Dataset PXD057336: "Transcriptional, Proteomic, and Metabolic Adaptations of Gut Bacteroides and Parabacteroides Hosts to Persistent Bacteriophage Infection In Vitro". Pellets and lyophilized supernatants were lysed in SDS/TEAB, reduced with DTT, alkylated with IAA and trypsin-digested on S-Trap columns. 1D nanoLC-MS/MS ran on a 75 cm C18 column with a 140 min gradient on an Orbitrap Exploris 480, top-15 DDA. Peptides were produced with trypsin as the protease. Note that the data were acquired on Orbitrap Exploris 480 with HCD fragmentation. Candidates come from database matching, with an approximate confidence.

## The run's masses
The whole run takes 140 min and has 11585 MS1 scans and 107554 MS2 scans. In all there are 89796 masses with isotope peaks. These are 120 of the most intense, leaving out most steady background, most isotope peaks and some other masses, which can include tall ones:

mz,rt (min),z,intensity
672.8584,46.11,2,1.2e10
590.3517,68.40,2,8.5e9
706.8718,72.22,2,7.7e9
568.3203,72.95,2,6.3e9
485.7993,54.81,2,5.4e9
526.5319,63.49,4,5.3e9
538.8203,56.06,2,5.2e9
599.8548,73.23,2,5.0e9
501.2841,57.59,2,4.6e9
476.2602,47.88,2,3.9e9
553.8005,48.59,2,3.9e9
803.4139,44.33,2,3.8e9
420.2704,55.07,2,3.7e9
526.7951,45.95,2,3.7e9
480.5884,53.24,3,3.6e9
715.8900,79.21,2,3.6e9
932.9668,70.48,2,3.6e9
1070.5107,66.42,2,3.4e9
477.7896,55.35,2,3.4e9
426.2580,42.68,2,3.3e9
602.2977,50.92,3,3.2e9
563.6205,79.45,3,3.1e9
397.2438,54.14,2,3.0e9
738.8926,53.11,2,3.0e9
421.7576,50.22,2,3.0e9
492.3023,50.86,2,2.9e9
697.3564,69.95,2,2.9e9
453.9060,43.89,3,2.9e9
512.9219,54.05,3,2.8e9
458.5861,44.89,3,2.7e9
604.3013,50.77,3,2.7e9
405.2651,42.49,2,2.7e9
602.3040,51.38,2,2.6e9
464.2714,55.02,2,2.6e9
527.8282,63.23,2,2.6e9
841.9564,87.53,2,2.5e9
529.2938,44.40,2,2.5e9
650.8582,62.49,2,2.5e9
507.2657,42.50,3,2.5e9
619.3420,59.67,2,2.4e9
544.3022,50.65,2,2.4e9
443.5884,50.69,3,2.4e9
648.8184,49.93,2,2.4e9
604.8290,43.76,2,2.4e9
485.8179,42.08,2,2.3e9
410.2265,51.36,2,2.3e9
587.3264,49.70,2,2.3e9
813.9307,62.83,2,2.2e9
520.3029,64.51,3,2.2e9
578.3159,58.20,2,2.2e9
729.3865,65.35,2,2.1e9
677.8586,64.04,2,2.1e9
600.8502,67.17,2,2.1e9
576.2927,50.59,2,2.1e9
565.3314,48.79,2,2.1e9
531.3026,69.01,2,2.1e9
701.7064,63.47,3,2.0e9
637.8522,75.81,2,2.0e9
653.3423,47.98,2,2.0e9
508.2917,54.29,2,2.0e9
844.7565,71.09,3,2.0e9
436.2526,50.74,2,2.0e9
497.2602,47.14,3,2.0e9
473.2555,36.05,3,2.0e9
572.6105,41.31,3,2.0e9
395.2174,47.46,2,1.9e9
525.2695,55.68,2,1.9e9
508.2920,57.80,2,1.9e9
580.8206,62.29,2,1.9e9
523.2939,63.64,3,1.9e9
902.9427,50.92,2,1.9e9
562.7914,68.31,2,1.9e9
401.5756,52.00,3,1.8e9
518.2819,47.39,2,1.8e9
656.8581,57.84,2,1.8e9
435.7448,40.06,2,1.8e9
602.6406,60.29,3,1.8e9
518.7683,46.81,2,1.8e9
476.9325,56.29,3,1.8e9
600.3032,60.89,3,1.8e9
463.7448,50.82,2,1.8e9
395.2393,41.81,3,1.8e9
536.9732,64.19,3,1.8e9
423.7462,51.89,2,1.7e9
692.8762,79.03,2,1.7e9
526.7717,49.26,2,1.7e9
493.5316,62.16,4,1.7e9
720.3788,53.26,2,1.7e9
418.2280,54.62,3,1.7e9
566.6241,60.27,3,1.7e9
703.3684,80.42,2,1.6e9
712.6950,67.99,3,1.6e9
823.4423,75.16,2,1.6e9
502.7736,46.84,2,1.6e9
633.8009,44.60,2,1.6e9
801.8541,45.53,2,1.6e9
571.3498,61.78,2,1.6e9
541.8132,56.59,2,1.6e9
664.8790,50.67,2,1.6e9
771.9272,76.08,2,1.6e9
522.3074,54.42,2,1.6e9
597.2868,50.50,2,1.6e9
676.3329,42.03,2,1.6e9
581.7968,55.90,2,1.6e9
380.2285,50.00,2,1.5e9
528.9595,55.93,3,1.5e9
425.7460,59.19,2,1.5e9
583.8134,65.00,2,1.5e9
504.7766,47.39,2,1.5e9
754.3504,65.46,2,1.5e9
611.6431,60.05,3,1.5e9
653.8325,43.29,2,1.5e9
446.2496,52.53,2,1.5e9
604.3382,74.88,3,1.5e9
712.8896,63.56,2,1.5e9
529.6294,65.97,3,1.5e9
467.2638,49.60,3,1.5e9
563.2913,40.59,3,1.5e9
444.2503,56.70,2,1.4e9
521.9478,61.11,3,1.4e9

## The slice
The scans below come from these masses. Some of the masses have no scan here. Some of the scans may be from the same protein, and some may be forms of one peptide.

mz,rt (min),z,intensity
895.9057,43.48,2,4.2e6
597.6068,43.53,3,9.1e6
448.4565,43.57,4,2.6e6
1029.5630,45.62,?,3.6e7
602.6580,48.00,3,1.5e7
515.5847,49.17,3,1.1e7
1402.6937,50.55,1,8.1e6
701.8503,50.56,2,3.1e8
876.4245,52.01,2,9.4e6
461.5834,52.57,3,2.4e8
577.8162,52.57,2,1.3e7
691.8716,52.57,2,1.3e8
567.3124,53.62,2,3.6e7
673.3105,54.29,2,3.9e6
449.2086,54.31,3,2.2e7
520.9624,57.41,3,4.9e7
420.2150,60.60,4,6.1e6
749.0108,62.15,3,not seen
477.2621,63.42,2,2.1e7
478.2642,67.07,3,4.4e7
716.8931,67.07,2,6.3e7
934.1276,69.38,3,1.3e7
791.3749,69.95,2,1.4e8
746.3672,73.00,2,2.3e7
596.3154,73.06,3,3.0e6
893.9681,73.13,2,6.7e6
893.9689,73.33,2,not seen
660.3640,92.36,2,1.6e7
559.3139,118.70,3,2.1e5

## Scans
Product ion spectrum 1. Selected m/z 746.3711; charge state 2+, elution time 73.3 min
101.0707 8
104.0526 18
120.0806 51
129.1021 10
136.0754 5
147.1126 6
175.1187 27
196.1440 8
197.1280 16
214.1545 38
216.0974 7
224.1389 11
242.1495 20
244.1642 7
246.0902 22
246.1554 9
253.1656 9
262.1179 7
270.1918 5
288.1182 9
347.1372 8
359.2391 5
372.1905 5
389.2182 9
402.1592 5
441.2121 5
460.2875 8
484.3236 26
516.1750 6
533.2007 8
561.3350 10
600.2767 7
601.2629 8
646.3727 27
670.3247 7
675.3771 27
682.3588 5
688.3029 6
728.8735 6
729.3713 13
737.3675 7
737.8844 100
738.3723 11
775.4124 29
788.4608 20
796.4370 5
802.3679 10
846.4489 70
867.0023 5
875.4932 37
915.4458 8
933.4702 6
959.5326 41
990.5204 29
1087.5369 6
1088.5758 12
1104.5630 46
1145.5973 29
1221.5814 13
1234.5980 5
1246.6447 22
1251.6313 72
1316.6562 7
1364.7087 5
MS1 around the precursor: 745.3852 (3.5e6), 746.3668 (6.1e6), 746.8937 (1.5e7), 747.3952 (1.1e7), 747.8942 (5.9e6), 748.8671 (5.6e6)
Leading candidate: MNTGEIAEGAMVLR (prob. 0.99)
Protein: Glutamine--tRNA ligase (DWX27_07830, A0A3E4KQM0, Bacteroides intestinalis)
Interpreted peaks: y8 = 846.4489, y9 = 959.5326, y7 = 775.4124, y11 = 1145.5973, y1 = 175.1187, y6 = 646.3727, y12 = 1246.6447, b2 = 246.0902, imm M = 104.0526, y10 = 1088.5758, internal TGE = 288.1182, b5 = 533.2007, b3 = 347.1372, prec-H2O++ = 737.3675, b5-NH3 = 516.1750, internal NTGE = 402.1592, y2-H2O = 270.1918
Probable co-eluting peptide: QLFNDSLNTTLAR [z=2] - b2 = 242.1495, y2 = 246.1554, y3 = 359.2391, b3 = 389.2182, y4 = 460.2875, y5 = 561.3350, y6 = 675.3771, y7 = 788.4608, y8 = 875.4932, y9 = 990.5204, y10 = 1104.5630, y11 = 1251.6313, y12 = 1364.7087

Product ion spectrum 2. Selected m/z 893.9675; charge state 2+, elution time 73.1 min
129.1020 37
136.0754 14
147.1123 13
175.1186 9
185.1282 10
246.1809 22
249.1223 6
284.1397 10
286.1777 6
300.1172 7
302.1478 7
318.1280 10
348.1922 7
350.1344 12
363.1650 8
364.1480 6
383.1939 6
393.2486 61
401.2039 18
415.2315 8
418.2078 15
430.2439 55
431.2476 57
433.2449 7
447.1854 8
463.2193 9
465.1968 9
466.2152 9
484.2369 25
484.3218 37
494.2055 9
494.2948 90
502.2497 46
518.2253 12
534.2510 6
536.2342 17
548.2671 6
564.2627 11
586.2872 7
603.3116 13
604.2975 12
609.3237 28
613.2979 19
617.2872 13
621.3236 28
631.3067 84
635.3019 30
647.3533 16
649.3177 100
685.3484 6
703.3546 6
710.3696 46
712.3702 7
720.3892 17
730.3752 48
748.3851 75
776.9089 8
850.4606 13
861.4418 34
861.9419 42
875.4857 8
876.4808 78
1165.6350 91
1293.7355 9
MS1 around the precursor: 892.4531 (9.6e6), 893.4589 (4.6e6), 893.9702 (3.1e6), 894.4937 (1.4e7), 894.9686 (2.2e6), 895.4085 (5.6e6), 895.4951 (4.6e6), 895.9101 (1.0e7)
Leading candidate: YAAGMKPLTYLQFQR (prob. 0.90)
Protein: Glutamine--tRNA ligase (DWX27_07830, A0A3E4KQM0, Bacteroides intestinalis)
Interpreted peaks: y9 = 1165.6350, imm Y = 136.0754, y10 = 1293.7355, y1 = 175.1186, b5 = 494.2055, b4 = 363.1650

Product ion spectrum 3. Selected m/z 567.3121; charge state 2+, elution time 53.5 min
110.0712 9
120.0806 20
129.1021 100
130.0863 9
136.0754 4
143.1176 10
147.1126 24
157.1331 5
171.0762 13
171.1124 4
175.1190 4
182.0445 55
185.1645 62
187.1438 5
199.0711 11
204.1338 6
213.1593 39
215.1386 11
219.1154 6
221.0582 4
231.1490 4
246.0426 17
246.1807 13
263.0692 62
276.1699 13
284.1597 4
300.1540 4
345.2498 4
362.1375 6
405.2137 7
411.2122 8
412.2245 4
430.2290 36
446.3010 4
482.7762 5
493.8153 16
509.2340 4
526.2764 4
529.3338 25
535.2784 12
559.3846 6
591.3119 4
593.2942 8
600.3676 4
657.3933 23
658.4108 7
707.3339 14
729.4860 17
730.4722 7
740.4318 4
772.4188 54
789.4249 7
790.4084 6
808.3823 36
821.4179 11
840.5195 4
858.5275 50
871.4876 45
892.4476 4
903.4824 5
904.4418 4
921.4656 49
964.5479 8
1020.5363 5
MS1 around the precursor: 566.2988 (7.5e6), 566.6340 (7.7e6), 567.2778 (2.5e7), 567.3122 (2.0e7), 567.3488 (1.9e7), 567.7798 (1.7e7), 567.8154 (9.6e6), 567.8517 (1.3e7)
Leading candidate: LVITNYPEGK (prob. 0.99)
Protein: Glutamine--tRNA ligase (DWX27_07830, A0A3E4KQM0, Bacteroides intestinalis)
Interpreted peaks: y1-H2O = 129.1021, a2 = 185.1645, y8 = 921.4656, b2 = 213.1593, y7 = 808.3823, y4 = 430.2290, y1 = 147.1126, y6 = 707.3339, y1-NH3 = 130.0863, y5 = 593.2942, y2 = 204.1338, y9 = 1020.5363, imm Y = 136.0754, y8-NH3 = 904.4418
Probable co-eluting peptide: DM(ox)VDGAPSVVK [z=2] - y2 = 246.1807, b2 = 263.0692, y3 = 345.2498, b3 = 362.1375, y5 = 529.3338, y6 = 600.3676, y7 = 657.3933, y8 = 772.4188, y9 = 871.4876

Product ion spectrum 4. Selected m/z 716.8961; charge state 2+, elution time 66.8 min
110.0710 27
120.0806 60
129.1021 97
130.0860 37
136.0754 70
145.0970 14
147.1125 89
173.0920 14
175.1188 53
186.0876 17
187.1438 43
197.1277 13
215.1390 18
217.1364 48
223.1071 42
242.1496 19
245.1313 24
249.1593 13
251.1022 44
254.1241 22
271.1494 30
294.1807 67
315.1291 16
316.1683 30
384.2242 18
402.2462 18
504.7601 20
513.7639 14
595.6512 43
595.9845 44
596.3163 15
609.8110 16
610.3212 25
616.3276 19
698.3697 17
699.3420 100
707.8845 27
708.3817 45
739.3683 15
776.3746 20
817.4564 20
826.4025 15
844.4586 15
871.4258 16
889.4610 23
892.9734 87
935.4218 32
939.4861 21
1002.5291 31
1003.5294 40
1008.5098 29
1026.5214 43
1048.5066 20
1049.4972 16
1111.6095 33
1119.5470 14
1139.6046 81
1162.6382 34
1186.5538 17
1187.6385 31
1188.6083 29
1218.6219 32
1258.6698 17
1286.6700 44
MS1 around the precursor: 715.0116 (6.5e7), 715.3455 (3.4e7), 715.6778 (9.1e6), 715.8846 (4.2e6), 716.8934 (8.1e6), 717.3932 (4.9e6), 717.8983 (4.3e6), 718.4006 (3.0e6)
Leading candidate: NRPIEESLSLFK (prob. 0.99)
Protein: Glutamine--tRNA ligase (DWX27_07830, A0A3E4KQM0, Bacteroides intestinalis)
Interpreted peaks: y1-H2O = 129.1021, y1 = 147.1125, b10 = 1139.6046, y2 = 294.1807, imm F = 120.0806, prec-NH3++ = 708.3817, b11 = 1286.6700, b9 = 1026.5214, y1-NH3 = 130.0860, y10 = 1162.6382, a10 = 1111.6095, b2 = 271.1494, b9-H2O = 1008.5098, prec-H2O++ = 707.8845, b5 = 610.3212, b2-NH3 = 254.1241, b8 = 939.4861, b9-H2O++ = 504.7601, a11 = 1258.6698, b7 = 826.4025, b6 = 739.3683, b9++ = 513.7639

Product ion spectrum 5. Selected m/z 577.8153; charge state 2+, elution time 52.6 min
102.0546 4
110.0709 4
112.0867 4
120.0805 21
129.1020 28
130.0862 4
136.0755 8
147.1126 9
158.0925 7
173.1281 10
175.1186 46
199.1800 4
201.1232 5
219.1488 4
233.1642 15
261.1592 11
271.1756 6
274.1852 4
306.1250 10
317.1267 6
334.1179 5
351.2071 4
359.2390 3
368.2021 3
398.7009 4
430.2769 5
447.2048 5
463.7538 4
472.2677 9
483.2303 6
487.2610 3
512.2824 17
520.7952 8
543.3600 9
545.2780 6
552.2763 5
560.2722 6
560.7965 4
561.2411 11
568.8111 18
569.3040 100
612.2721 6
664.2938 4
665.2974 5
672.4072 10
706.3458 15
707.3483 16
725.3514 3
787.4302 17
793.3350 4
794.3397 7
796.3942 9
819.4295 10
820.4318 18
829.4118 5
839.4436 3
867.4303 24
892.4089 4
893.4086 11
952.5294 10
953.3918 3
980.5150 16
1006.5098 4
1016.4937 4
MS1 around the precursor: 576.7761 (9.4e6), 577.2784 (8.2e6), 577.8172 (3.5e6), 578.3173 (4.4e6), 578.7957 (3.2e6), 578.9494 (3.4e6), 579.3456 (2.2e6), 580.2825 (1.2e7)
Leading candidate: NPRDELAAIR (prob. 0.99)
Protein: Glutamine--tRNA ligase (DWX27_07830, A0A3E4KQM0, Bacteroides intestinalis)
Interpreted peaks: prec-NH3++ = 569.3040, y1 = 175.1186, b8 = 867.4303, prec-H2O++ = 568.8111, y9-NH3++ = 512.2824, y7 = 787.4302, b9 = 980.5150, b6-H2O = 707.3483, y6 = 672.4072, y5 = 543.3600, b7 = 796.3942, y8++ = 472.2677, y9++ = 520.7952, y1-NH3 = 158.0925, y2-NH3 = 271.1756, b5 = 612.2721, b4 = 483.2303, y4 = 430.2769, imm R-NH3 = 112.0867, imm E = 102.0546, y8-NH3++ = 463.7538, b7++ = 398.7009, y3 = 359.2390, b3 = 368.2021, b6 = 725.3514

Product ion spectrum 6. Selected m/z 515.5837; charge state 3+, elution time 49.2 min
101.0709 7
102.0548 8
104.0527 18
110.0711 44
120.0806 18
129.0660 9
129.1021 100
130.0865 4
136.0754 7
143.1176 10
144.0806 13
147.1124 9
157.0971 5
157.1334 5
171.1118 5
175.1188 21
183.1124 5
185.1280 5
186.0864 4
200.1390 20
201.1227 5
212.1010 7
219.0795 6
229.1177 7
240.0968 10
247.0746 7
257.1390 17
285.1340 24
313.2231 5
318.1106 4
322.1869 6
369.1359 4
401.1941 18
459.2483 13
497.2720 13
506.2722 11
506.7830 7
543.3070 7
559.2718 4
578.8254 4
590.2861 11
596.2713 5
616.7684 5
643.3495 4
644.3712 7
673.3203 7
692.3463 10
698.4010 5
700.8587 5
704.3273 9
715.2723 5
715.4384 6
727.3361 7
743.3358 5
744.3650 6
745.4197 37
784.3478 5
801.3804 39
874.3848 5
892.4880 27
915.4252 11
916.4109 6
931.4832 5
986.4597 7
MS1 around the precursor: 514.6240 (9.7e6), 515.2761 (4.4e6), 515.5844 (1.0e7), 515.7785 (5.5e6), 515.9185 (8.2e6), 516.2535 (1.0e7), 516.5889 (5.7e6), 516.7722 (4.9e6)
Leading candidate: AKIDMANPNMHFR (prob. 0.99)
Protein: Glutamine--tRNA ligase (DWX27_07830, A0A3E4KQM0, Bacteroides intestinalis)
Interpreted peaks: imm H = 110.0711, y6 = 801.3804, y1 = 175.1188, b2 = 200.1390, y6++ = 401.1941, imm M = 104.0527, imm F = 120.0806, y3 = 459.2483, y4 = 590.2861, y7 = 915.4252, y5 = 704.3273, b7-NH3 = 727.3361, y8 = 986.4597, y2 = 322.1869, b7 = 744.3650, y10++ = 616.7684, y6-NH3 = 784.3478, b3 = 313.2231, b2-NH3 = 183.1124, internal DMA = 318.1106

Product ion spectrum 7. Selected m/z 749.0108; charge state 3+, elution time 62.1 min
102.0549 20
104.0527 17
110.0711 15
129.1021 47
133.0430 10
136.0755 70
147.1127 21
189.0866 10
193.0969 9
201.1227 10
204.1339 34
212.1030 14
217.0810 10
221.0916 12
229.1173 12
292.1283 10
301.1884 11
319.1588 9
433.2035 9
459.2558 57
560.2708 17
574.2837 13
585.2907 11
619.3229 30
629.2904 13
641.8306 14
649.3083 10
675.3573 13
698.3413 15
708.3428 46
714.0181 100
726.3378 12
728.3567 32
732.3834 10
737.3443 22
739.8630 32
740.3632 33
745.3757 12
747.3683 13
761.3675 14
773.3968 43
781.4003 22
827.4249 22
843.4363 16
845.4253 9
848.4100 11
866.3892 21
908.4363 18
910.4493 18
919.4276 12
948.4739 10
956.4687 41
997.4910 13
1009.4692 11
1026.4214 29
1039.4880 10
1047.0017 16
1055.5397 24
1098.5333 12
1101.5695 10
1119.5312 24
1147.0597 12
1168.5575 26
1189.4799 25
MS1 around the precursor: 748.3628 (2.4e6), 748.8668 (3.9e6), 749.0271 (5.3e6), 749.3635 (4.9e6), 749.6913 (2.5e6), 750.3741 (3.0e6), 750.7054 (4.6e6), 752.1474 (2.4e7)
Leading candidate: KNEAGEVVEVYC(cam)EYDPNTK isolated at M+1 (prob. 0.99)
Protein: Glutamine--tRNA ligase (DWX27_07830, A0A3E4KQM0, Bacteroides intestinalis)
Interpreted peaks: imm Y = 136.0755, y4 = 459.2558, y1-H2O = 129.1021, b9 = 956.4687, b7 = 728.3567, y8 = 1026.4214, y9 = 1189.4799, b10 = 1055.5397, b8 = 827.4249, y6 = 737.3443, y1 = 147.1127, y7 = 866.3892, imm E = 102.0549, b6 = 629.2904, y5 = 574.2837, imm C(cam) = 133.0430

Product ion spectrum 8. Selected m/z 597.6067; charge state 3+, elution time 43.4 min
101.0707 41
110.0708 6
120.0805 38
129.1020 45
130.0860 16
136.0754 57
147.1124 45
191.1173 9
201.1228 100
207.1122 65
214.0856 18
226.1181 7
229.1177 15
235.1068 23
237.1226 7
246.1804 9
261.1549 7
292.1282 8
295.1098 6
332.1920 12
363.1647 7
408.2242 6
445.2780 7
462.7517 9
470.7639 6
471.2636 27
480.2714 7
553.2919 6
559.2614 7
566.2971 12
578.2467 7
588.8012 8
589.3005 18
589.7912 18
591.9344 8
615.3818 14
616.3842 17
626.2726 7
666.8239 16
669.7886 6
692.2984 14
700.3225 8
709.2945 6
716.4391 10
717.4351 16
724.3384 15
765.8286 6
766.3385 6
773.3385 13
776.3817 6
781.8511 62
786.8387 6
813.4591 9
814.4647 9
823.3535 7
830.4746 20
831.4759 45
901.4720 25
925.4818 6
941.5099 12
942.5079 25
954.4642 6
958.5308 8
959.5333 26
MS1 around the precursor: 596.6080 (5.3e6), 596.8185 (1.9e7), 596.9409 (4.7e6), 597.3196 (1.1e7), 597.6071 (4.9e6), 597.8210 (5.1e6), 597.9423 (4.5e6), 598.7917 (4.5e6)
Leading candidate: DLDDNRPHQYEFNK (prob. 0.99)
Protein: Glutamine--tRNA ligase (DWX27_07830, A0A3E4KQM0, Bacteroides intestinalis)
Interpreted peaks: a2 = 201.1228, y12++ = 781.8511, imm Y = 136.0754, y1-H2O = 129.1020, y1 = 147.1124, imm Q = 101.0707, imm F = 120.0805, y1-NH3 = 130.0860, y10++ = 666.8239, b2 = 229.1177, y11++ = 724.3384, b11++ = 692.2984, y12-NH3++ = 773.3385, prec-NH3+++ = 591.9344, y5 = 700.3225, y13+++ = 559.2614, y2 = 261.1549, y3 = 408.2242, b12++ = 765.8286, imm H = 110.0708

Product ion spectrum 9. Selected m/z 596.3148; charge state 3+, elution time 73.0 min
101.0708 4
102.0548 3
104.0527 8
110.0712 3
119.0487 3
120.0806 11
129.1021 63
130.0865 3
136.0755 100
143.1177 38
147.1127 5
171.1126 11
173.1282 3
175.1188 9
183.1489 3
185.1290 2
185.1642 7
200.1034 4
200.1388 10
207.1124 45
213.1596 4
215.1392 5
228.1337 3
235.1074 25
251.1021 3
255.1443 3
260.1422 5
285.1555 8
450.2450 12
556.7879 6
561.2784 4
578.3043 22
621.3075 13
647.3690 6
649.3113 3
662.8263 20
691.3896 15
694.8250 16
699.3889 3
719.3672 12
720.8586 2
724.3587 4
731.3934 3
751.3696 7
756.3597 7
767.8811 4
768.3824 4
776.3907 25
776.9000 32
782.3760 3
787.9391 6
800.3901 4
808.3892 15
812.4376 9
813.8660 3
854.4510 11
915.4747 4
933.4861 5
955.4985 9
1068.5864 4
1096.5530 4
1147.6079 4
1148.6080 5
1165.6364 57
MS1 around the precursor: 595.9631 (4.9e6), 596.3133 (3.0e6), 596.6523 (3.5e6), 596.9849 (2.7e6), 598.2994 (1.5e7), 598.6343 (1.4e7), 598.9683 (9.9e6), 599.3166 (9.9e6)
Leading candidate: YAAGMKPLTYLQFQR (prob. 0.99)
Protein: Glutamine--tRNA ligase (DWX27_07830, A0A3E4KQM0, Bacteroides intestinalis)
Interpreted peaks: imm Y = 136.0755, y9 = 1165.6364, a2 = 207.1124, b2 = 235.1074, y4 = 578.3043, y5 = 691.3896, y3 = 450.2450, y6 = 854.4510, imm F = 120.0806, y14++ = 812.4376, y1 = 175.1188, y7 = 955.4985, imm M = 104.0527, y10++ = 647.3690, b9 = 933.4861, y9-NH3 = 1148.6080, internal MK = 260.1422, internal LT = 215.1392, y4-NH3 = 561.2784, b10 = 1096.5530, imm Q = 101.0708, b9-H2O = 915.4747, y8 = 1068.5864, internal AAG = 200.1034

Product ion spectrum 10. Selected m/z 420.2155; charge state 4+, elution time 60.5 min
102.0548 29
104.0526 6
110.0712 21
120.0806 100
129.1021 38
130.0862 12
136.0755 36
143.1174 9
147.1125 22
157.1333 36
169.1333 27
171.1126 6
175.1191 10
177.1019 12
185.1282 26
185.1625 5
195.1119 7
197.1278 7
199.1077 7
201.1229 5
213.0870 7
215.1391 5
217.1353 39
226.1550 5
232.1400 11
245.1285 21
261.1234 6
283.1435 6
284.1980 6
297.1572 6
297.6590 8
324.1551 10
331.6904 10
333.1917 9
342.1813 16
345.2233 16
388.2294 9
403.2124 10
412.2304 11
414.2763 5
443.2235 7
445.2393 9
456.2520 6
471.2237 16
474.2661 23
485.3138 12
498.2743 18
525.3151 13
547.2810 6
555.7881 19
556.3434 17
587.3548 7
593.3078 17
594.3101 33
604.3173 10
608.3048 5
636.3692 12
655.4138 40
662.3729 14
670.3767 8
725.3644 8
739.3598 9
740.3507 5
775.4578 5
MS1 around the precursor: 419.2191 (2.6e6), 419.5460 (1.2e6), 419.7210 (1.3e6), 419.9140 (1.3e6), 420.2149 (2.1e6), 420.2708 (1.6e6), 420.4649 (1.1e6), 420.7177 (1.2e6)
Leading candidate: FPPEPN(deam)GYLHIGHAK (prob. 0.98)
Protein: Glutamine--tRNA ligase (DWX27_07830, A0A3E4KQM0, Bacteroides intestinalis)
Interpreted peaks: imm F = 120.0806, a2 = 217.1353, y1-H2O = 129.1021, imm Y = 136.0755, imm E = 102.0548, y1 = 147.1125, b2 = 245.1285, imm H = 110.0712, y10++ = 555.7881, y9++ = 498.2743, b3 = 342.1813, b4 = 471.2237, y6 = 662.3729, y5 = 525.3151, y1-NH3 = 130.0862, y4 = 412.2304, internal PPE = 324.1551, y11+++ = 403.2124, y11++ = 604.3173, y6++ = 331.6904, y7++ = 388.2294, internal IG-CO = 143.1174, internal PP = 195.1119, internal PN(deam) = 213.0870, internal IG = 171.1126, y2-NH3 = 201.1229, y7 = 775.4578

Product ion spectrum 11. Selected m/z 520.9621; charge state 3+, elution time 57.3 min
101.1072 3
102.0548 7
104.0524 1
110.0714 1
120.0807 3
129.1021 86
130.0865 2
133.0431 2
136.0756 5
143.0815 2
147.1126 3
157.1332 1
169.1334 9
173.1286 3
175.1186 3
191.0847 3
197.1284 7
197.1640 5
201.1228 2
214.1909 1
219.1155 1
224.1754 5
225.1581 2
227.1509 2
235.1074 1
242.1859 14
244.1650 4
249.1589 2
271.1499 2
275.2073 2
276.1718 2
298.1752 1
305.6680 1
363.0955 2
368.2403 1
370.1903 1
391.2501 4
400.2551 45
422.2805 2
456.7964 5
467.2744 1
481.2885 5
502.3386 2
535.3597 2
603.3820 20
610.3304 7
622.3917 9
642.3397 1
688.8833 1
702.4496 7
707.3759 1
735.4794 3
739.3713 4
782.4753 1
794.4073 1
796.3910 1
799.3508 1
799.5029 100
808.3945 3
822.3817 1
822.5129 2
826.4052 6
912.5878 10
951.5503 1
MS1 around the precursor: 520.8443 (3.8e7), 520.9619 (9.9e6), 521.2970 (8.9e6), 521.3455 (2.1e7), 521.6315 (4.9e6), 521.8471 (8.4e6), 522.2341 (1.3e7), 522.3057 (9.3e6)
Against scan 4, the neutral mass is about 128.09 Da heavier. Shared peaks include that scan's b2, b5, b6, b7 and y1.
Leading candidate: NRPIEESLSLFKK (prob. 0.90)
Protein: Glutamine--tRNA ligase (DWX27_07830, A0A3E4KQM0, Bacteroides intestinalis)
Interpreted peaks: y1-H2O = 129.1021, y5 = 622.3917, b5 = 610.3304, imm E = 102.0548, b7 = 826.4052, b4 = 481.2885, b6 = 739.3713, imm K = 101.1072, b7-H2O = 808.3945, y1 = 147.1126, imm F = 120.0807, y6 = 735.4794, y7 = 822.5129, y4 = 535.3597, y3 = 422.2805, y2 = 275.2073, y1-NH3 = 130.0865, b2 = 271.1499, y8 = 951.5503, b5++ = 305.6680, b6++ = 370.1903, y6++ = 368.2403, y8-H2O++ = 467.2744

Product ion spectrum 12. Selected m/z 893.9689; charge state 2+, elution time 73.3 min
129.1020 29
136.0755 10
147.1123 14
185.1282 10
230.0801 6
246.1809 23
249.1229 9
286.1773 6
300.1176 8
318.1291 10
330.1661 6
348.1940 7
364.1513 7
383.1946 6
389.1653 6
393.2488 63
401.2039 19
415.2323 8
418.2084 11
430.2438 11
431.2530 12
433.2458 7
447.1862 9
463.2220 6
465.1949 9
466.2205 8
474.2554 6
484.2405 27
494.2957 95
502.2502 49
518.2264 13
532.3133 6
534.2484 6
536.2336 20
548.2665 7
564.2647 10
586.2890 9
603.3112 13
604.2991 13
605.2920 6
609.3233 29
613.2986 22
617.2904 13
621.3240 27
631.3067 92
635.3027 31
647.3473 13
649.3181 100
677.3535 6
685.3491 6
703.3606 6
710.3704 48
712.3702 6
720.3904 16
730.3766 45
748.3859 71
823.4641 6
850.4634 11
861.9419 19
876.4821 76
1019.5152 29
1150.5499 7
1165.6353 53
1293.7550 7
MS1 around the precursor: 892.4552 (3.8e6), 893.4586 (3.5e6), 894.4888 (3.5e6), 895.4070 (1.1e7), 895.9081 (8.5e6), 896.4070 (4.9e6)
Leading candidate: YAAGMKPLTYLQFQR (prob. 0.60)
Protein: Glutamine--tRNA ligase (DWX27_07830, A0A3E4KQM0, Bacteroides intestinalis), if the peptide is right
Interpreted peaks: y9 = 1165.6353, b6-H2O = 604.2991, imm Y = 136.0755, y10 = 1293.7550

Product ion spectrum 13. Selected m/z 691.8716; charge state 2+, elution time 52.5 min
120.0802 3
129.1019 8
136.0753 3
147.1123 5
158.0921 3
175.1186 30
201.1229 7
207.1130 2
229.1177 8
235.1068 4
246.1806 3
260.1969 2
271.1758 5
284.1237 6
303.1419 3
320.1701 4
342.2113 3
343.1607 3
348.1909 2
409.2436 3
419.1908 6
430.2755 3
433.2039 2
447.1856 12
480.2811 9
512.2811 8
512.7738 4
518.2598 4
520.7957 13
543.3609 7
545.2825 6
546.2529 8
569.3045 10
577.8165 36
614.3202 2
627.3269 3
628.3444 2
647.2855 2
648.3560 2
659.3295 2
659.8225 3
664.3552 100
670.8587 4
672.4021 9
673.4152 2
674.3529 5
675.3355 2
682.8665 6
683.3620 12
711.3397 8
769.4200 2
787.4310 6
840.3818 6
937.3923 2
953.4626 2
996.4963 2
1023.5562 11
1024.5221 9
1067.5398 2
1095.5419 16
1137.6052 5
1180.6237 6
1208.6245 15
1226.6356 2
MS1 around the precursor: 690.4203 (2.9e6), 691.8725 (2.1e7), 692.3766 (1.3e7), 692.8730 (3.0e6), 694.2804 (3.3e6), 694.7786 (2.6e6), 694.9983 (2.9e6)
Against scan 5, the neutral mass is about 228.11 Da heavier. The two peak together, so the shorter may have broken off the longer in the ion source. Recurring here: scan 5's y1, y4, y5, y6, y7 and y9++. Shifted by that mass: that scan's b4 to 711.3397 (b6 here), b5 to 840.3818 (b7 here), b6 to 953.4626 (b8 here), b8 to 1095.5419 (b10 here), b9 to 1208.6245 (b11 here).
Leading candidate: VENPRDELAAIR (prob. 0.99)
Protein: Glutamine--tRNA ligase (DWX27_07830, A0A3E4KQM0, Bacteroides intestinalis)
Interpreted peaks: y10++ = 577.8165, y1 = 175.1186, b10 = 1095.5419, b11 = 1208.6245, y9++ = 520.7957, prec-NH3++ = 683.3620, y9-NH3 = 1023.5562, y10-NH3++ = 569.3045, y6 = 672.4021, b2 = 229.1177, y9-NH3++ = 512.2811, b6 = 711.3397, y5 = 543.3609, a2 = 201.1229, a11 = 1180.6237, y7 = 787.4310, b7 = 840.3818, prec-H2O++ = 682.8665, y10-NH3 = 1137.6052, y2-NH3 = 271.1758, b3 = 343.1607, y1-NH3 = 158.0921, y3-NH3 = 342.2113, y4 = 430.2755, b8 = 953.4626, a10 = 1067.5398, y7-H2O = 769.4200

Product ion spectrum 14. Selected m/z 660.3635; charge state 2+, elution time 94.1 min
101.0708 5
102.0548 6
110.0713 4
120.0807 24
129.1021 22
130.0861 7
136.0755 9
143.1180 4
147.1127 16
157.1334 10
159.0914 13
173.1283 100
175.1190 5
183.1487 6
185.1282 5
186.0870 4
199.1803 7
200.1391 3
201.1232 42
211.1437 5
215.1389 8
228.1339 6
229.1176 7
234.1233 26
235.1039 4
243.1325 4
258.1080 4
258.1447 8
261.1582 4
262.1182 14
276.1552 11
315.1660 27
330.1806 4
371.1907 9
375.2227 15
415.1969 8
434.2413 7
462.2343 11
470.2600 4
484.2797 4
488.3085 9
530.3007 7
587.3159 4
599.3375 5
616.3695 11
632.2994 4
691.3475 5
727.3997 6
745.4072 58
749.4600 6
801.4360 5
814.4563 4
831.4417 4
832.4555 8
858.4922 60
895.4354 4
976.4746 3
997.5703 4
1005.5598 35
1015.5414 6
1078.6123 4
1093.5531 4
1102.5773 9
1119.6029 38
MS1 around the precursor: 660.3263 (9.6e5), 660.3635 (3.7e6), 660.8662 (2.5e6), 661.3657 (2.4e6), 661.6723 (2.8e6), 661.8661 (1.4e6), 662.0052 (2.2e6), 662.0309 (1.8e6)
Leading candidate: SLNFIEQIVEK (prob. 0.99)
Protein: Glutamine--tRNA ligase (DWX27_07830, A0A3E4KQM0, Bacteroides intestinalis)
Interpreted peaks: a2 = 173.1283, y7 = 858.4922, y6 = 745.4072, b2 = 201.1232, y9 = 1119.6029, y8 = 1005.5598, b3 = 315.1660, internal NF-CO = 234.1233, imm F = 120.0807, y1-H2O = 129.1021, y1 = 147.1127, y3 = 375.2227, internal NF = 262.1182, y5 = 616.3695, y2 = 276.1552, b4 = 462.2343, internal IEQ = 371.1907, y4 = 488.3085, y9-NH3 = 1102.5773, y2-H2O = 258.1447, internal IE-CO = 215.1389, y1-NH3 = 130.0861, internal VE = 229.1176, a4 = 434.2413, y6-H2O = 727.3997, internal LN = 228.1339, imm E = 102.0548, imm Q = 101.0708, y5-NH3 = 599.3375, internal EQ = 258.1080, internal FI = 261.1582, internal EQIV = 470.2600, internal IE = 243.1325, internal IEQI = 484.2797, internal LN-CO = 200.1391

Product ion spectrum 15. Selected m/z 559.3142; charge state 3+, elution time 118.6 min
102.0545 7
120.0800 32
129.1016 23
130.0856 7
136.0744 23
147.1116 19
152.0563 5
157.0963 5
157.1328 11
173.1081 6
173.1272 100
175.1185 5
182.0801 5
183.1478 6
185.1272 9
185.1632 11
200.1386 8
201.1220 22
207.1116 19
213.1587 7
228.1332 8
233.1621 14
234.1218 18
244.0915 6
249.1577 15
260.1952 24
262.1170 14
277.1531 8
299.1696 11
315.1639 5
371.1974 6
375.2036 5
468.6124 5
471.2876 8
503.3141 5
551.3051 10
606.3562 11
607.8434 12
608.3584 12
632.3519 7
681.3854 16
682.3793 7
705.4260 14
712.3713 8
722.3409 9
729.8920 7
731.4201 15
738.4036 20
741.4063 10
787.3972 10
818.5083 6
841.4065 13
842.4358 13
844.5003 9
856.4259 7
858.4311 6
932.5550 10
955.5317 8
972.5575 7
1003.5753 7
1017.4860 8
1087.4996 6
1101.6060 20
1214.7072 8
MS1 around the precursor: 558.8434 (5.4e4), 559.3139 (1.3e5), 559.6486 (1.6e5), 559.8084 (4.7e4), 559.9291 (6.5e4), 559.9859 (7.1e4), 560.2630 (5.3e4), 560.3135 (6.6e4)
Relative to scan 14, the neutral mass is about 356.21 Da heavier. Shared peaks include that scan's b2, b3 and y1. Moved by the same mass: scan 14's y2 to 632.3519 (y5 here), y3 to 731.4201 (y6 here), y4 to 844.5003 (y7 here), y5 to 972.5575 (y8 here), y6 to 1101.6060 (y9 here).
Leading candidate: SLNFIEQIVEKDLK (prob. 0.99)
Protein: Glutamine--tRNA ligase (DWX27_07830, A0A3E4KQM0, Bacteroides intestinalis)
Interpreted peaks: a2 = 173.1272, imm F = 120.0800, y2 = 260.1952, y1-H2O = 129.1016, b2 = 201.1220, y9 = 1101.6060, y12++ = 738.4036, y1 = 147.1116, internal NF-CO = 234.1218, y11++ = 681.3854, y6 = 731.4201, internal NF = 262.1170, y10++ = 607.8434, internal IV-CO = 185.1632, y9++ = 551.3051, y7 = 844.5003, y8-NH3 = 955.5317, internal LN-CO = 200.1386, internal LN = 228.1332, y10 = 1214.7072, y12-NH3++ = 729.8920, y5 = 632.3519, y8 = 972.5575, imm E = 102.0545, internal IV = 213.1587, y1-NH3 = 130.0856, y4 = 503.3141, b3 = 315.1639
Probable co-eluting peptide: IANLVAFLQK [z=2] - b2 = 185.1272, b3 = 299.1696, y5 = 606.3562, y6 = 705.4260, y7 = 818.5083, y8 = 932.5550

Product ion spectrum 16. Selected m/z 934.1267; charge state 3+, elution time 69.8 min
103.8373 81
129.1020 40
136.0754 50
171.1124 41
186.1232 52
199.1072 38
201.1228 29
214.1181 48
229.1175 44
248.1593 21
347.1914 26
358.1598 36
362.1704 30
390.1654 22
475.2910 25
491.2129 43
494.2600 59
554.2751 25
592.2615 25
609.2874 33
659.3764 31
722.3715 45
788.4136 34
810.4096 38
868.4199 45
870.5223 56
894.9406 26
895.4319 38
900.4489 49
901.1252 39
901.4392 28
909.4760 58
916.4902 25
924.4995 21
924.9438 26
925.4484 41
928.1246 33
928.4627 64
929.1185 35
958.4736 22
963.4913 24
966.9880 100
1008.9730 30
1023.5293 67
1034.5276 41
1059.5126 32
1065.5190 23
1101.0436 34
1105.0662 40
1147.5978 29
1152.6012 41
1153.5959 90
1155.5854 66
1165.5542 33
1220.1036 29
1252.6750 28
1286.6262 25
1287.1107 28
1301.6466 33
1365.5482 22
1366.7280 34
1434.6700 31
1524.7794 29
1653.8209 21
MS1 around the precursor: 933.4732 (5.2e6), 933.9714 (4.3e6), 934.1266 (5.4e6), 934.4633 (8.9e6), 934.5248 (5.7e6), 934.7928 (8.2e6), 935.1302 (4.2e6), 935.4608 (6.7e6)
Leading candidate: VEELEAINNPEKPEEGSHFIEFSR (prob. 0.90)
Protein: Glutamine--tRNA ligase (DWX27_07830, A0A3E4KQM0, Bacteroides intestinalis)
Interpreted peaks: prec-H2O+++ isotope = 928.4627, b2 = 229.1175, b17-NH3++ isotope = 925.4484, b3 = 358.1598, y19++ = 1101.0436, prec-H2O+++ = 928.1246, y20++ = 1165.5542, y12 = 1434.6700, y17++ = 1008.9730, a2 = 201.1228, b17-NH3++ = 924.9438, y15++ = 894.9406, y22++ = 1286.6262, y18++ = 1065.5190

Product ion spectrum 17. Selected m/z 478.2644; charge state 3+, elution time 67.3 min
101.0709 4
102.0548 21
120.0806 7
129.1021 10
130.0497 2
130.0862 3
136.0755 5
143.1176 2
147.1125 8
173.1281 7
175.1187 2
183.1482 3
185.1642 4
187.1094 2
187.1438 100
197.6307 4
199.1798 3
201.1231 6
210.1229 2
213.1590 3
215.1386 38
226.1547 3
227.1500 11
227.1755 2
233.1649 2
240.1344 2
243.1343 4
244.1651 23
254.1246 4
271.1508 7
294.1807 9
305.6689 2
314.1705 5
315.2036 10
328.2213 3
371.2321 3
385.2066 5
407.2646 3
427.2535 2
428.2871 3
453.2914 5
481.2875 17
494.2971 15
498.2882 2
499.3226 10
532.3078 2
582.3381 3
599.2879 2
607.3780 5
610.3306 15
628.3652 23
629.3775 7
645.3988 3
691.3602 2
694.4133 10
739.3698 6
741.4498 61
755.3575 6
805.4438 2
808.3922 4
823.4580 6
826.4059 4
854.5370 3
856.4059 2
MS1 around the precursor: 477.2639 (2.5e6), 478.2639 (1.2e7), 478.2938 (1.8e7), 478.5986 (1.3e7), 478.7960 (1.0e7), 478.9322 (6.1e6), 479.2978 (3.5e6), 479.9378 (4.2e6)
Same neutral mass as scan 4, at another charge. The peaks in common include that scan's b2, b5, b6, b7, y1 and y2.
Leading candidate: NRPIEESLSLFK (prob. 0.99)
Protein: Glutamine--tRNA ligase (DWX27_07830, A0A3E4KQM0, Bacteroides intestinalis)
Interpreted peaks: imm E = 102.0548, b4 = 481.2875, b5 = 610.3306, y4 = 494.2971, y1-H2O = 129.1021, y6 = 694.4133, y2 = 294.1807, y1 = 147.1125, b2 = 271.1508, imm F = 120.0806, y7 = 823.4580, b6 = 739.3698, y5 = 607.3780, a4 = 453.2914, b2-NH3 = 254.1246, b7-H2O = 808.3922, b7 = 826.4059, y3 = 407.2646, y1-NH3 = 130.0862, a5 = 582.3381, y7-H2O = 805.4438, b5++ = 305.6689
Probable co-eluting peptide: TLLEAIAPK [z=2] - b2 = 215.1386, y2 = 244.1651, y3 = 315.2036, b3 = 328.2213, y4 = 428.2871, y5 = 499.3226, y6 = 628.3652, y7 = 741.4498, y8 = 854.5370

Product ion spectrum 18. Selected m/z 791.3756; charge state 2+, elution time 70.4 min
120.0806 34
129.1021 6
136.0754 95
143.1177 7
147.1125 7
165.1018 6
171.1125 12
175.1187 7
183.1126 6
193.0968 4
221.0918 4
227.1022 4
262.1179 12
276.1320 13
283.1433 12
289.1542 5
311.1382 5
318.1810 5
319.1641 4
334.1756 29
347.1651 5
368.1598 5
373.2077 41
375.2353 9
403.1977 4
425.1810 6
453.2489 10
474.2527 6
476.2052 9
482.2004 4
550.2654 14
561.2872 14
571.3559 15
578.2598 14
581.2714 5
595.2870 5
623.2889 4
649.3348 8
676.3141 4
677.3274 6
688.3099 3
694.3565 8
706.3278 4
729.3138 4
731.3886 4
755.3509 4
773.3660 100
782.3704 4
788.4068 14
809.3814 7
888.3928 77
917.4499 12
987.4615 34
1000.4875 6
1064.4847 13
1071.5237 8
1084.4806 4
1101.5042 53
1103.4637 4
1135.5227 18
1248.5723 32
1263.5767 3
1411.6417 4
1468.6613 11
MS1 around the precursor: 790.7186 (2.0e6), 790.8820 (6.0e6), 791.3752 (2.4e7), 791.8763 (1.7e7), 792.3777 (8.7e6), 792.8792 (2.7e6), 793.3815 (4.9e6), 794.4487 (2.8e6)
Leading candidate: IGYFNVDPDSTPEK (prob. 0.99)
Protein: Glutamine--tRNA ligase (DWX27_07830, A0A3E4KQM0, Bacteroides intestinalis)
Interpreted peaks: y7 = 773.3660, imm Y = 136.0754, y8 = 888.3928, y10 = 1101.5042, y3 = 373.2077, imm F = 120.0806, y9 = 987.4615, y11 = 1248.5723, b3 = 334.1756, y5 = 561.2872, b5-NH3 = 578.2598, internal YF-CO = 283.1433, internal FN = 262.1179, b2 = 171.1125, y13 = 1468.6613, b6 = 694.3565, y1 = 147.1125, a2 = 143.1177, b7 = 809.3814, b6-NH3 = 677.3274, internal YFN = 425.1810, y4 = 474.2527, y1-H2O = 129.1021, internal YF = 311.1382, internal GYF = 368.1598, b5 = 595.2870, y10-NH3 = 1084.4806, y6 = 676.3141, y12++ = 706.3278, internal GYFN = 482.2004, internal PE = 227.1022, internal GY-CO = 193.0968, prec-H2O++ = 782.3704, y7-H2O = 755.3509, internal GY = 221.0918, y12 = 1411.6417
Probable co-eluting peptide: GIFQAM(ox)EGC(cam)PVTVR [z=2] - y1 = 175.1187, b3 = 318.1810, y3 = 375.2353, y5 = 571.3559, y6 = 731.3886, y7 = 788.4068, y8 = 917.4499, y9 = 1064.4847, y10 = 1135.5227, y11 = 1263.5767

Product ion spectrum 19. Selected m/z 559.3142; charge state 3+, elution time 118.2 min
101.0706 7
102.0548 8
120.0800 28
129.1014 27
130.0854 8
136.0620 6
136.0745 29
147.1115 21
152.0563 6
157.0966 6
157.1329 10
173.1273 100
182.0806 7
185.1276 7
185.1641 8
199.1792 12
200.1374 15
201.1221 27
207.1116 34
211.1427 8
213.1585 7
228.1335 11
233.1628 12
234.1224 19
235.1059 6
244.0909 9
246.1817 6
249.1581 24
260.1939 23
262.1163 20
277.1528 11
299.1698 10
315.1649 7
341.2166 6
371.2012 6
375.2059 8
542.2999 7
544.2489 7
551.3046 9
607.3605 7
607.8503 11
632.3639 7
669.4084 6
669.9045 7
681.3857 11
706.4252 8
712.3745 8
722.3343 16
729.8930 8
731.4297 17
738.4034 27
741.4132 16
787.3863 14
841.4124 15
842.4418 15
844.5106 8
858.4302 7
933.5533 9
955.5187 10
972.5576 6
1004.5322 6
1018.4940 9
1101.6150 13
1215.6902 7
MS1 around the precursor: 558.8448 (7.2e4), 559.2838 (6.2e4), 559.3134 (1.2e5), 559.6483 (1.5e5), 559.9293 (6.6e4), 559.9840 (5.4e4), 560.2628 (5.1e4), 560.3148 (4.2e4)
The same precursor as scan 15 and at about the same time. Recurring here: that scan's y6, y7, y8, y9, y9++, y10++, y11++ and y12++.
Leading candidate: SLNFIEQIVEKDLK (prob. 0.99)
Protein: Glutamine--tRNA ligase (DWX27_07830, A0A3E4KQM0, Bacteroides intestinalis)
Interpreted peaks: a2 = 173.1273, imm F = 120.0800, y1-H2O = 129.1014, y12++ = 738.4034, b2 = 201.1221, y2 = 260.1939, y1 = 147.1115, y6 = 731.4297, y9 = 1101.6150, y11++ = 681.3857, y10++ = 607.8503, y9++ = 551.3046, y1-NH3 = 130.0854, y7 = 844.5106, imm E = 102.0548, y12-NH3++ = 729.8930, y9-H2O++ = 542.2999, imm Q = 101.0706, b3 = 315.1649, y5 = 632.3639, internal QIV = 341.2166, y8 = 972.5576

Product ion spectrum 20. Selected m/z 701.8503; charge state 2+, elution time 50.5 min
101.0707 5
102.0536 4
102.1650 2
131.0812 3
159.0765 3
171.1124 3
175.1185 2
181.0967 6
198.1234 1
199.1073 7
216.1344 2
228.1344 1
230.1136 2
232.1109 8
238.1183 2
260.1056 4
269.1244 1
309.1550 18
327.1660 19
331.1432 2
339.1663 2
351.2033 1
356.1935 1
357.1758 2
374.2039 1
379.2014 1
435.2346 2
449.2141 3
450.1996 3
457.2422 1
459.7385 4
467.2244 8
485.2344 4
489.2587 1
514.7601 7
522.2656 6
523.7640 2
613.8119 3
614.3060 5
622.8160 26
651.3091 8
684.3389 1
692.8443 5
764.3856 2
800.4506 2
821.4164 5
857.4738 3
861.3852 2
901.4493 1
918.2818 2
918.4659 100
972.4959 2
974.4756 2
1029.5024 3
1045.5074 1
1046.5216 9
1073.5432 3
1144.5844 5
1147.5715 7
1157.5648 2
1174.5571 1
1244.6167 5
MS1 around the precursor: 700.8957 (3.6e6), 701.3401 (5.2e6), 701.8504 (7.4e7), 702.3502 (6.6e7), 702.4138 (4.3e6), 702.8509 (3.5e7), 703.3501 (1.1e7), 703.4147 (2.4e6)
Leading candidate: GTPTQPGIESPYR (prob. 0.99)
Protein: Glutamine--tRNA ligase (DWX27_07830, A0A3E4KQM0, Bacteroides intestinalis)
Interpreted peaks: y8 = 918.4659, y11++ = 622.8160, internal PTQ = 327.1660, internal PTQ-H2O = 309.1550, y9 = 1046.5216, b5-H2O = 467.2244, y5 = 651.3091, y10 = 1147.5715, y9-H2O++ = 514.7601, internal TP = 199.1073, y4 = 522.2656, internal TP-H2O = 181.0967, y11-NH3++ = 614.3060, imm Q = 101.0707, y7 = 821.4164, y11 = 1244.6167, prec-H2O++ = 692.8443, imm E = 102.0536, y8++ = 459.7385, b5 = 485.2344, internal GI = 171.1124, y11-H2O++ = 613.8119, a2 = 131.0812, y9-NH3 = 1029.5024, b2 = 159.0765, b4 = 357.1758, b3-H2O = 238.1183, y9++ = 523.7640, y3 = 435.2346, b4-H2O = 339.1663, y1 = 175.1185, internal TQ = 230.1136, y6 = 764.3856, a5 = 457.2422, a3 = 228.1344
Probable co-eluting peptide: C(cam)VATDGPGTGEVLK [z=2] - b2 = 260.1056, b3 = 331.1432, y8 = 800.4506, y9 = 857.4738, y10 = 972.4959, y11 = 1073.5432, y12 = 1144.5844

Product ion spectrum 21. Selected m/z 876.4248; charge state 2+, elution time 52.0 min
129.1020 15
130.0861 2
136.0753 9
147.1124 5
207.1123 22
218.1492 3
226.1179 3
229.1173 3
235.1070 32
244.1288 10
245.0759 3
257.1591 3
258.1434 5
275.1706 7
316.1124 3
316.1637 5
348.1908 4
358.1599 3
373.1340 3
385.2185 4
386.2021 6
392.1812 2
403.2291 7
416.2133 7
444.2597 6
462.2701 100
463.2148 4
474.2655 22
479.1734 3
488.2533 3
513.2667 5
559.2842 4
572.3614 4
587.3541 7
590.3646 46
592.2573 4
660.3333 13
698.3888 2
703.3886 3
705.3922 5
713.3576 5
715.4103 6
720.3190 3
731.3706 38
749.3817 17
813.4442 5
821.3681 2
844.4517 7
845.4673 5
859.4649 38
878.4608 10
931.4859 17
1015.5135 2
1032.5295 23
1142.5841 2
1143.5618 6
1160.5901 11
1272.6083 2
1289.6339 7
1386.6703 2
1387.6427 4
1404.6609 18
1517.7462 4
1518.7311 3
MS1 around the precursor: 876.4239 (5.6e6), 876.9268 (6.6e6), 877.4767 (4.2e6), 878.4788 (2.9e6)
Leading candidate: AYIDEQTSEQIAQQK (prob. 0.99)
Protein: Glutamine--tRNA ligase (DWX27_07830, A0A3E4KQM0, Bacteroides intestinalis)
Interpreted peaks: b2 = 235.1070, y9 = 1032.5295, y4 = 474.2655, a2 = 207.1123, y12 = 1404.6609, y8 = 931.4859, y1-H2O = 129.1020, y10 = 1160.5901, imm Y = 136.0753, y11 = 1289.6339, y5 = 587.3541, y2 = 275.1706, y7 = 844.4517, y3 = 403.2291, y10-NH3 = 1143.5618, y3-NH3 = 386.2021, y6 = 715.4103, y2-NH3 = 258.1434, y1 = 147.1124, b4 = 463.2148, b3 = 348.1908, y13 = 1517.7462, y3-H2O = 385.2185, y12-NH3 = 1387.6427, b5 = 592.2573, internal IDE = 358.1599, internal ID = 229.1173, b6 = 720.3190, internal DEQ = 373.1340, internal DE = 245.0759, y2-H2O = 257.1591, y10-H2O = 1142.5841, y11-NH3 = 1272.6083, y9-NH3 = 1015.5135, y6-NH3 = 698.3888, b7 = 821.3681, y1-NH3 = 130.0861, internal YID = 392.1812

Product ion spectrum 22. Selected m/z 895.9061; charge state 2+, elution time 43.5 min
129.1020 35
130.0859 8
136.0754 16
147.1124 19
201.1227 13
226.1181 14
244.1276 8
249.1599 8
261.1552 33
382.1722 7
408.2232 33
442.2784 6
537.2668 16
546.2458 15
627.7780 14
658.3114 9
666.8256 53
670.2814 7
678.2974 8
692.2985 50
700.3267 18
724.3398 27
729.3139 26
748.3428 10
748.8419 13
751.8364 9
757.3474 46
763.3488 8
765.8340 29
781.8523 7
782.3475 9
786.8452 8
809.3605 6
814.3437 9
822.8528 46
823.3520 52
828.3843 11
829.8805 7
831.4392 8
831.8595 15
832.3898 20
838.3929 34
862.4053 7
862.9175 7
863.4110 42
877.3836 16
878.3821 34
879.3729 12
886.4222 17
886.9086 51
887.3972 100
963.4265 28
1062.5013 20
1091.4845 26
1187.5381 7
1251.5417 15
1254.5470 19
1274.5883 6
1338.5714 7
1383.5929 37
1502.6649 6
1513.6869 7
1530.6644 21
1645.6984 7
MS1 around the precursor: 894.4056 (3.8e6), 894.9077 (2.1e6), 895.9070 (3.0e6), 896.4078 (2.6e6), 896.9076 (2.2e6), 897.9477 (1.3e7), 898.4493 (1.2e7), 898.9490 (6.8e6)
Same neutral mass as scan 8, in a different charge state and at about the same time. The peaks in common include scan 8's b12++, y1, y2, y3, y5, y10++, y11++ and y12++.
Leading candidate: DLDDNRPHQYEFNK (prob. 0.99)
Protein: Glutamine--tRNA ligase (DWX27_07830, A0A3E4KQM0, Bacteroides intestinalis)
Interpreted peaks: prec-NH3++ = 887.3972, y10++ = 666.8256, b13++ isotope = 823.3520, prec-H2O++ = 886.9086, b11++ = 692.2985, b13++ = 822.8528, b11 = 1383.5929, y1-H2O = 129.1020, y13++ = 838.3929, y2 = 261.1552, y3 = 408.2232, b12++ = 765.8340, b8 = 963.4265, y11++ = 724.3398, b6 = 729.3139, b9 = 1091.4845, b12 = 1530.6644, y8 = 1062.5013, y1 = 147.1124, b10 = 1254.5470, y5 = 700.3267, imm Y = 136.0754, y4 = 537.2668, b9++ = 546.2458, b10++ = 627.7780, a2 = 201.1227, y6 = 828.3843, y12++ isotope = 782.3475, b13-NH3++ = 814.3437, y10-NH3++ = 658.3114, y2-NH3 = 244.1276, y1-NH3 = 130.0859, y13-NH3++ = 829.8805, y12++ = 781.8523, a12 = 1502.6649

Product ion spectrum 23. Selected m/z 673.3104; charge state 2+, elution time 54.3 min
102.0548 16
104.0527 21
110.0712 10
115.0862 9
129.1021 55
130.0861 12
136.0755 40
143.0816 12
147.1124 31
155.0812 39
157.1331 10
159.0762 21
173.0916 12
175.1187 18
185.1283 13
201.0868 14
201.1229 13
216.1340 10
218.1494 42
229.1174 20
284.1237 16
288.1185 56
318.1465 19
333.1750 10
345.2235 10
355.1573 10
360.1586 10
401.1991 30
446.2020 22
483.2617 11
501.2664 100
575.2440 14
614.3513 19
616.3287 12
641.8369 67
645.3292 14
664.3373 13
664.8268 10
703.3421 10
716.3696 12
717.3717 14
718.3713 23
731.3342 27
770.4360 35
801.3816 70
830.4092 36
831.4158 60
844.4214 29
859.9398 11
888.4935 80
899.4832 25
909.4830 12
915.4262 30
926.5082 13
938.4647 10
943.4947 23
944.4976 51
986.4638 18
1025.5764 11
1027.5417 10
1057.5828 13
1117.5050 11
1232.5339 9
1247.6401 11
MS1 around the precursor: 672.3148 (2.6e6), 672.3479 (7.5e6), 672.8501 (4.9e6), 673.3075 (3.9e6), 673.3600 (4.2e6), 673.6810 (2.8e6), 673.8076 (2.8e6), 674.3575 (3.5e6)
Relative to scan 6, the neutral mass is about 199.12 Da lighter. The peaks in common include scan 6's y1, y6, y6++, y7 and y8.
Leading candidate: IDMANPNMHFR (prob. 0.99)
Protein: Glutamine--tRNA ligase (DWX27_07830, A0A3E4KQM0, Bacteroides intestinalis)
Interpreted peaks: y6 = 801.3816, y7 = 915.4262, y6++ = 401.1991, imm M = 104.0527, b2 = 229.1174, y1 = 175.1187, y8 = 986.4638, a2 = 201.1229, y9 = 1117.5050, imm H = 110.0712, b3 = 360.1586, y10 = 1232.5339
Probable co-eluting peptide: TGEIINADINQR [z=2] - b2 = 159.0762, b3 = 288.1185, y5 = 645.3292, y6 = 716.3696, y7 = 830.4092, y8 = 943.4947

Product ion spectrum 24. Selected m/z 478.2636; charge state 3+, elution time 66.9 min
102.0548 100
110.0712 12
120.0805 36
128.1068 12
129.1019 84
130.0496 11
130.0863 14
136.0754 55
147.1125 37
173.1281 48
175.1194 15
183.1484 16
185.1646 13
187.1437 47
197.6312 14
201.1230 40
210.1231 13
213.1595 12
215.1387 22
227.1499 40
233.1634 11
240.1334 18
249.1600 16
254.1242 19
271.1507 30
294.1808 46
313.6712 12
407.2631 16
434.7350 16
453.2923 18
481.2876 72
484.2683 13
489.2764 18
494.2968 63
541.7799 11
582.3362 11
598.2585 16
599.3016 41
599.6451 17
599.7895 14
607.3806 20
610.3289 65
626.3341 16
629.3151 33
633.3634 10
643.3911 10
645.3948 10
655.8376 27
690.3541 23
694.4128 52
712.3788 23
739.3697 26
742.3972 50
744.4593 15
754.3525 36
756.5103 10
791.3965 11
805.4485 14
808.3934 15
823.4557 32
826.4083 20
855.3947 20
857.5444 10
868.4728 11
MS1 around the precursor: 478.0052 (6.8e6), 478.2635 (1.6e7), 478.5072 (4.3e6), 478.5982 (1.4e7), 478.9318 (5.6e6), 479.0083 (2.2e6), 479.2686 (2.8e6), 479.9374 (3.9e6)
The same precursor as scan 17 and at about the same time. The peaks in common include scan 17's b7, y1, y2, y3, y4, y5, y6 and y7.
Leading candidate: NRPIEESLSLFK (prob. 0.99)
Protein: Glutamine--tRNA ligase (DWX27_07830, A0A3E4KQM0, Bacteroides intestinalis)
Interpreted peaks: imm E = 102.0548, y1-H2O = 129.1019, b4 = 481.2876, b5 = 610.3289, y4 = 494.2968, y6 = 694.4128, y2 = 294.1808, y1 = 147.1125, imm F = 120.0805, y7 = 823.4557, b2 = 271.1507, b6 = 739.3697, b7 = 826.4083, y5 = 607.3806, b2-NH3 = 254.1242, a4 = 453.2923, y3 = 407.2631, b7-H2O = 808.3934, y7-H2O = 805.4485, y1-NH3 = 130.0863, a5 = 582.3362

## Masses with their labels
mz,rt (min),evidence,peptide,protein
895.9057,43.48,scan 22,DLDDNRPHQYEFNK,Glutamine--tRNA ligase (A0A3E4KQM0)
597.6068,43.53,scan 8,DLDDNRPHQYEFNK,Glutamine--tRNA ligase (A0A3E4KQM0)
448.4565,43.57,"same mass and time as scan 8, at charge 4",DLDDNRPHQYEFNK,Glutamine--tRNA ligase (A0A3E4KQM0)
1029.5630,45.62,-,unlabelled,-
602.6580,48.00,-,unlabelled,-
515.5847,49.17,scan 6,AKIDMANPNMHFR,Glutamine--tRNA ligase (A0A3E4KQM0)
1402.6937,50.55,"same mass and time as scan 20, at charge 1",GTPTQPGIESPYR,Glutamine--tRNA ligase (A0A3E4KQM0)
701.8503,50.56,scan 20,GTPTQPGIESPYR,Glutamine--tRNA ligase (A0A3E4KQM0)
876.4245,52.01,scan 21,AYIDEQTSEQIAQQK,Glutamine--tRNA ligase (A0A3E4KQM0)
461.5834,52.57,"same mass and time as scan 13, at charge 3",VENPRDELAAIR,Glutamine--tRNA ligase (A0A3E4KQM0)
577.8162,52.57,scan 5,NPRDELAAIR,Glutamine--tRNA ligase (A0A3E4KQM0)
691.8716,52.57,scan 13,VENPRDELAAIR,Glutamine--tRNA ligase (A0A3E4KQM0)
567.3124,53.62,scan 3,LVITNYPEGK,Glutamine--tRNA ligase (A0A3E4KQM0)
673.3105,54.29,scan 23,IDMANPNMHFR,Glutamine--tRNA ligase (A0A3E4KQM0)
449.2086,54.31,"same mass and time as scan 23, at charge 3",IDMANPNMHFR,Glutamine--tRNA ligase (A0A3E4KQM0)
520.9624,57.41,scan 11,NRPIEESLSLFKK,Glutamine--tRNA ligase (A0A3E4KQM0)
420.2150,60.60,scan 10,FPPEPN(deam)GYLHIGHAK,Glutamine--tRNA ligase (A0A3E4KQM0)
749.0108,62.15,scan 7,KNEAGEVVEVYC(cam)EYDPNTK isolated at M+1,Glutamine--tRNA ligase (A0A3E4KQM0)
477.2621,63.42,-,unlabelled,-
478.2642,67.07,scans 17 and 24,NRPIEESLSLFK,Glutamine--tRNA ligase (A0A3E4KQM0)
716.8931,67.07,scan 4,NRPIEESLSLFK,Glutamine--tRNA ligase (A0A3E4KQM0)
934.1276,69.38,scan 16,VEELEAINNPEKPEEGSHFIEFSR,Glutamine--tRNA ligase (A0A3E4KQM0)
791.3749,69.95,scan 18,IGYFNVDPDSTPEK,Glutamine--tRNA ligase (A0A3E4KQM0)
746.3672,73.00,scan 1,MNTGEIAEGAMVLR,Glutamine--tRNA ligase (A0A3E4KQM0)
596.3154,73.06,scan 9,YAAGMKPLTYLQFQR,Glutamine--tRNA ligase (A0A3E4KQM0)
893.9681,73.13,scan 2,YAAGMKPLTYLQFQR,Glutamine--tRNA ligase (A0A3E4KQM0)
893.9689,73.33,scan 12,YAAGMKPLTYLQFQR (uncertain),"Glutamine--tRNA ligase (A0A3E4KQM0), if the peptide is right"
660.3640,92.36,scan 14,SLNFIEQIVEK,Glutamine--tRNA ligase (A0A3E4KQM0)
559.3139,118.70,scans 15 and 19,SLNFIEQIVEKDLK,Glutamine--tRNA ligase (A0A3E4KQM0)

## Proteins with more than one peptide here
- Scans 1, 2, 3, 4, 5, 6, 7, 8, 9, 10, 11, 13, 14, 15, 16, 17, 18, 19, 20, 21, 22, 23 and 24: 18 peptides of Glutamine--tRNA ligase (DWX27_07830, A0A3E4KQM0, Bacteroides intestinalis). These scans cover residues 14-27, 39-53, 126-193, 259-272, 363-396, 437-455, 491-502 and 533-561 of its 579 residues. Scan 12 may belong here too.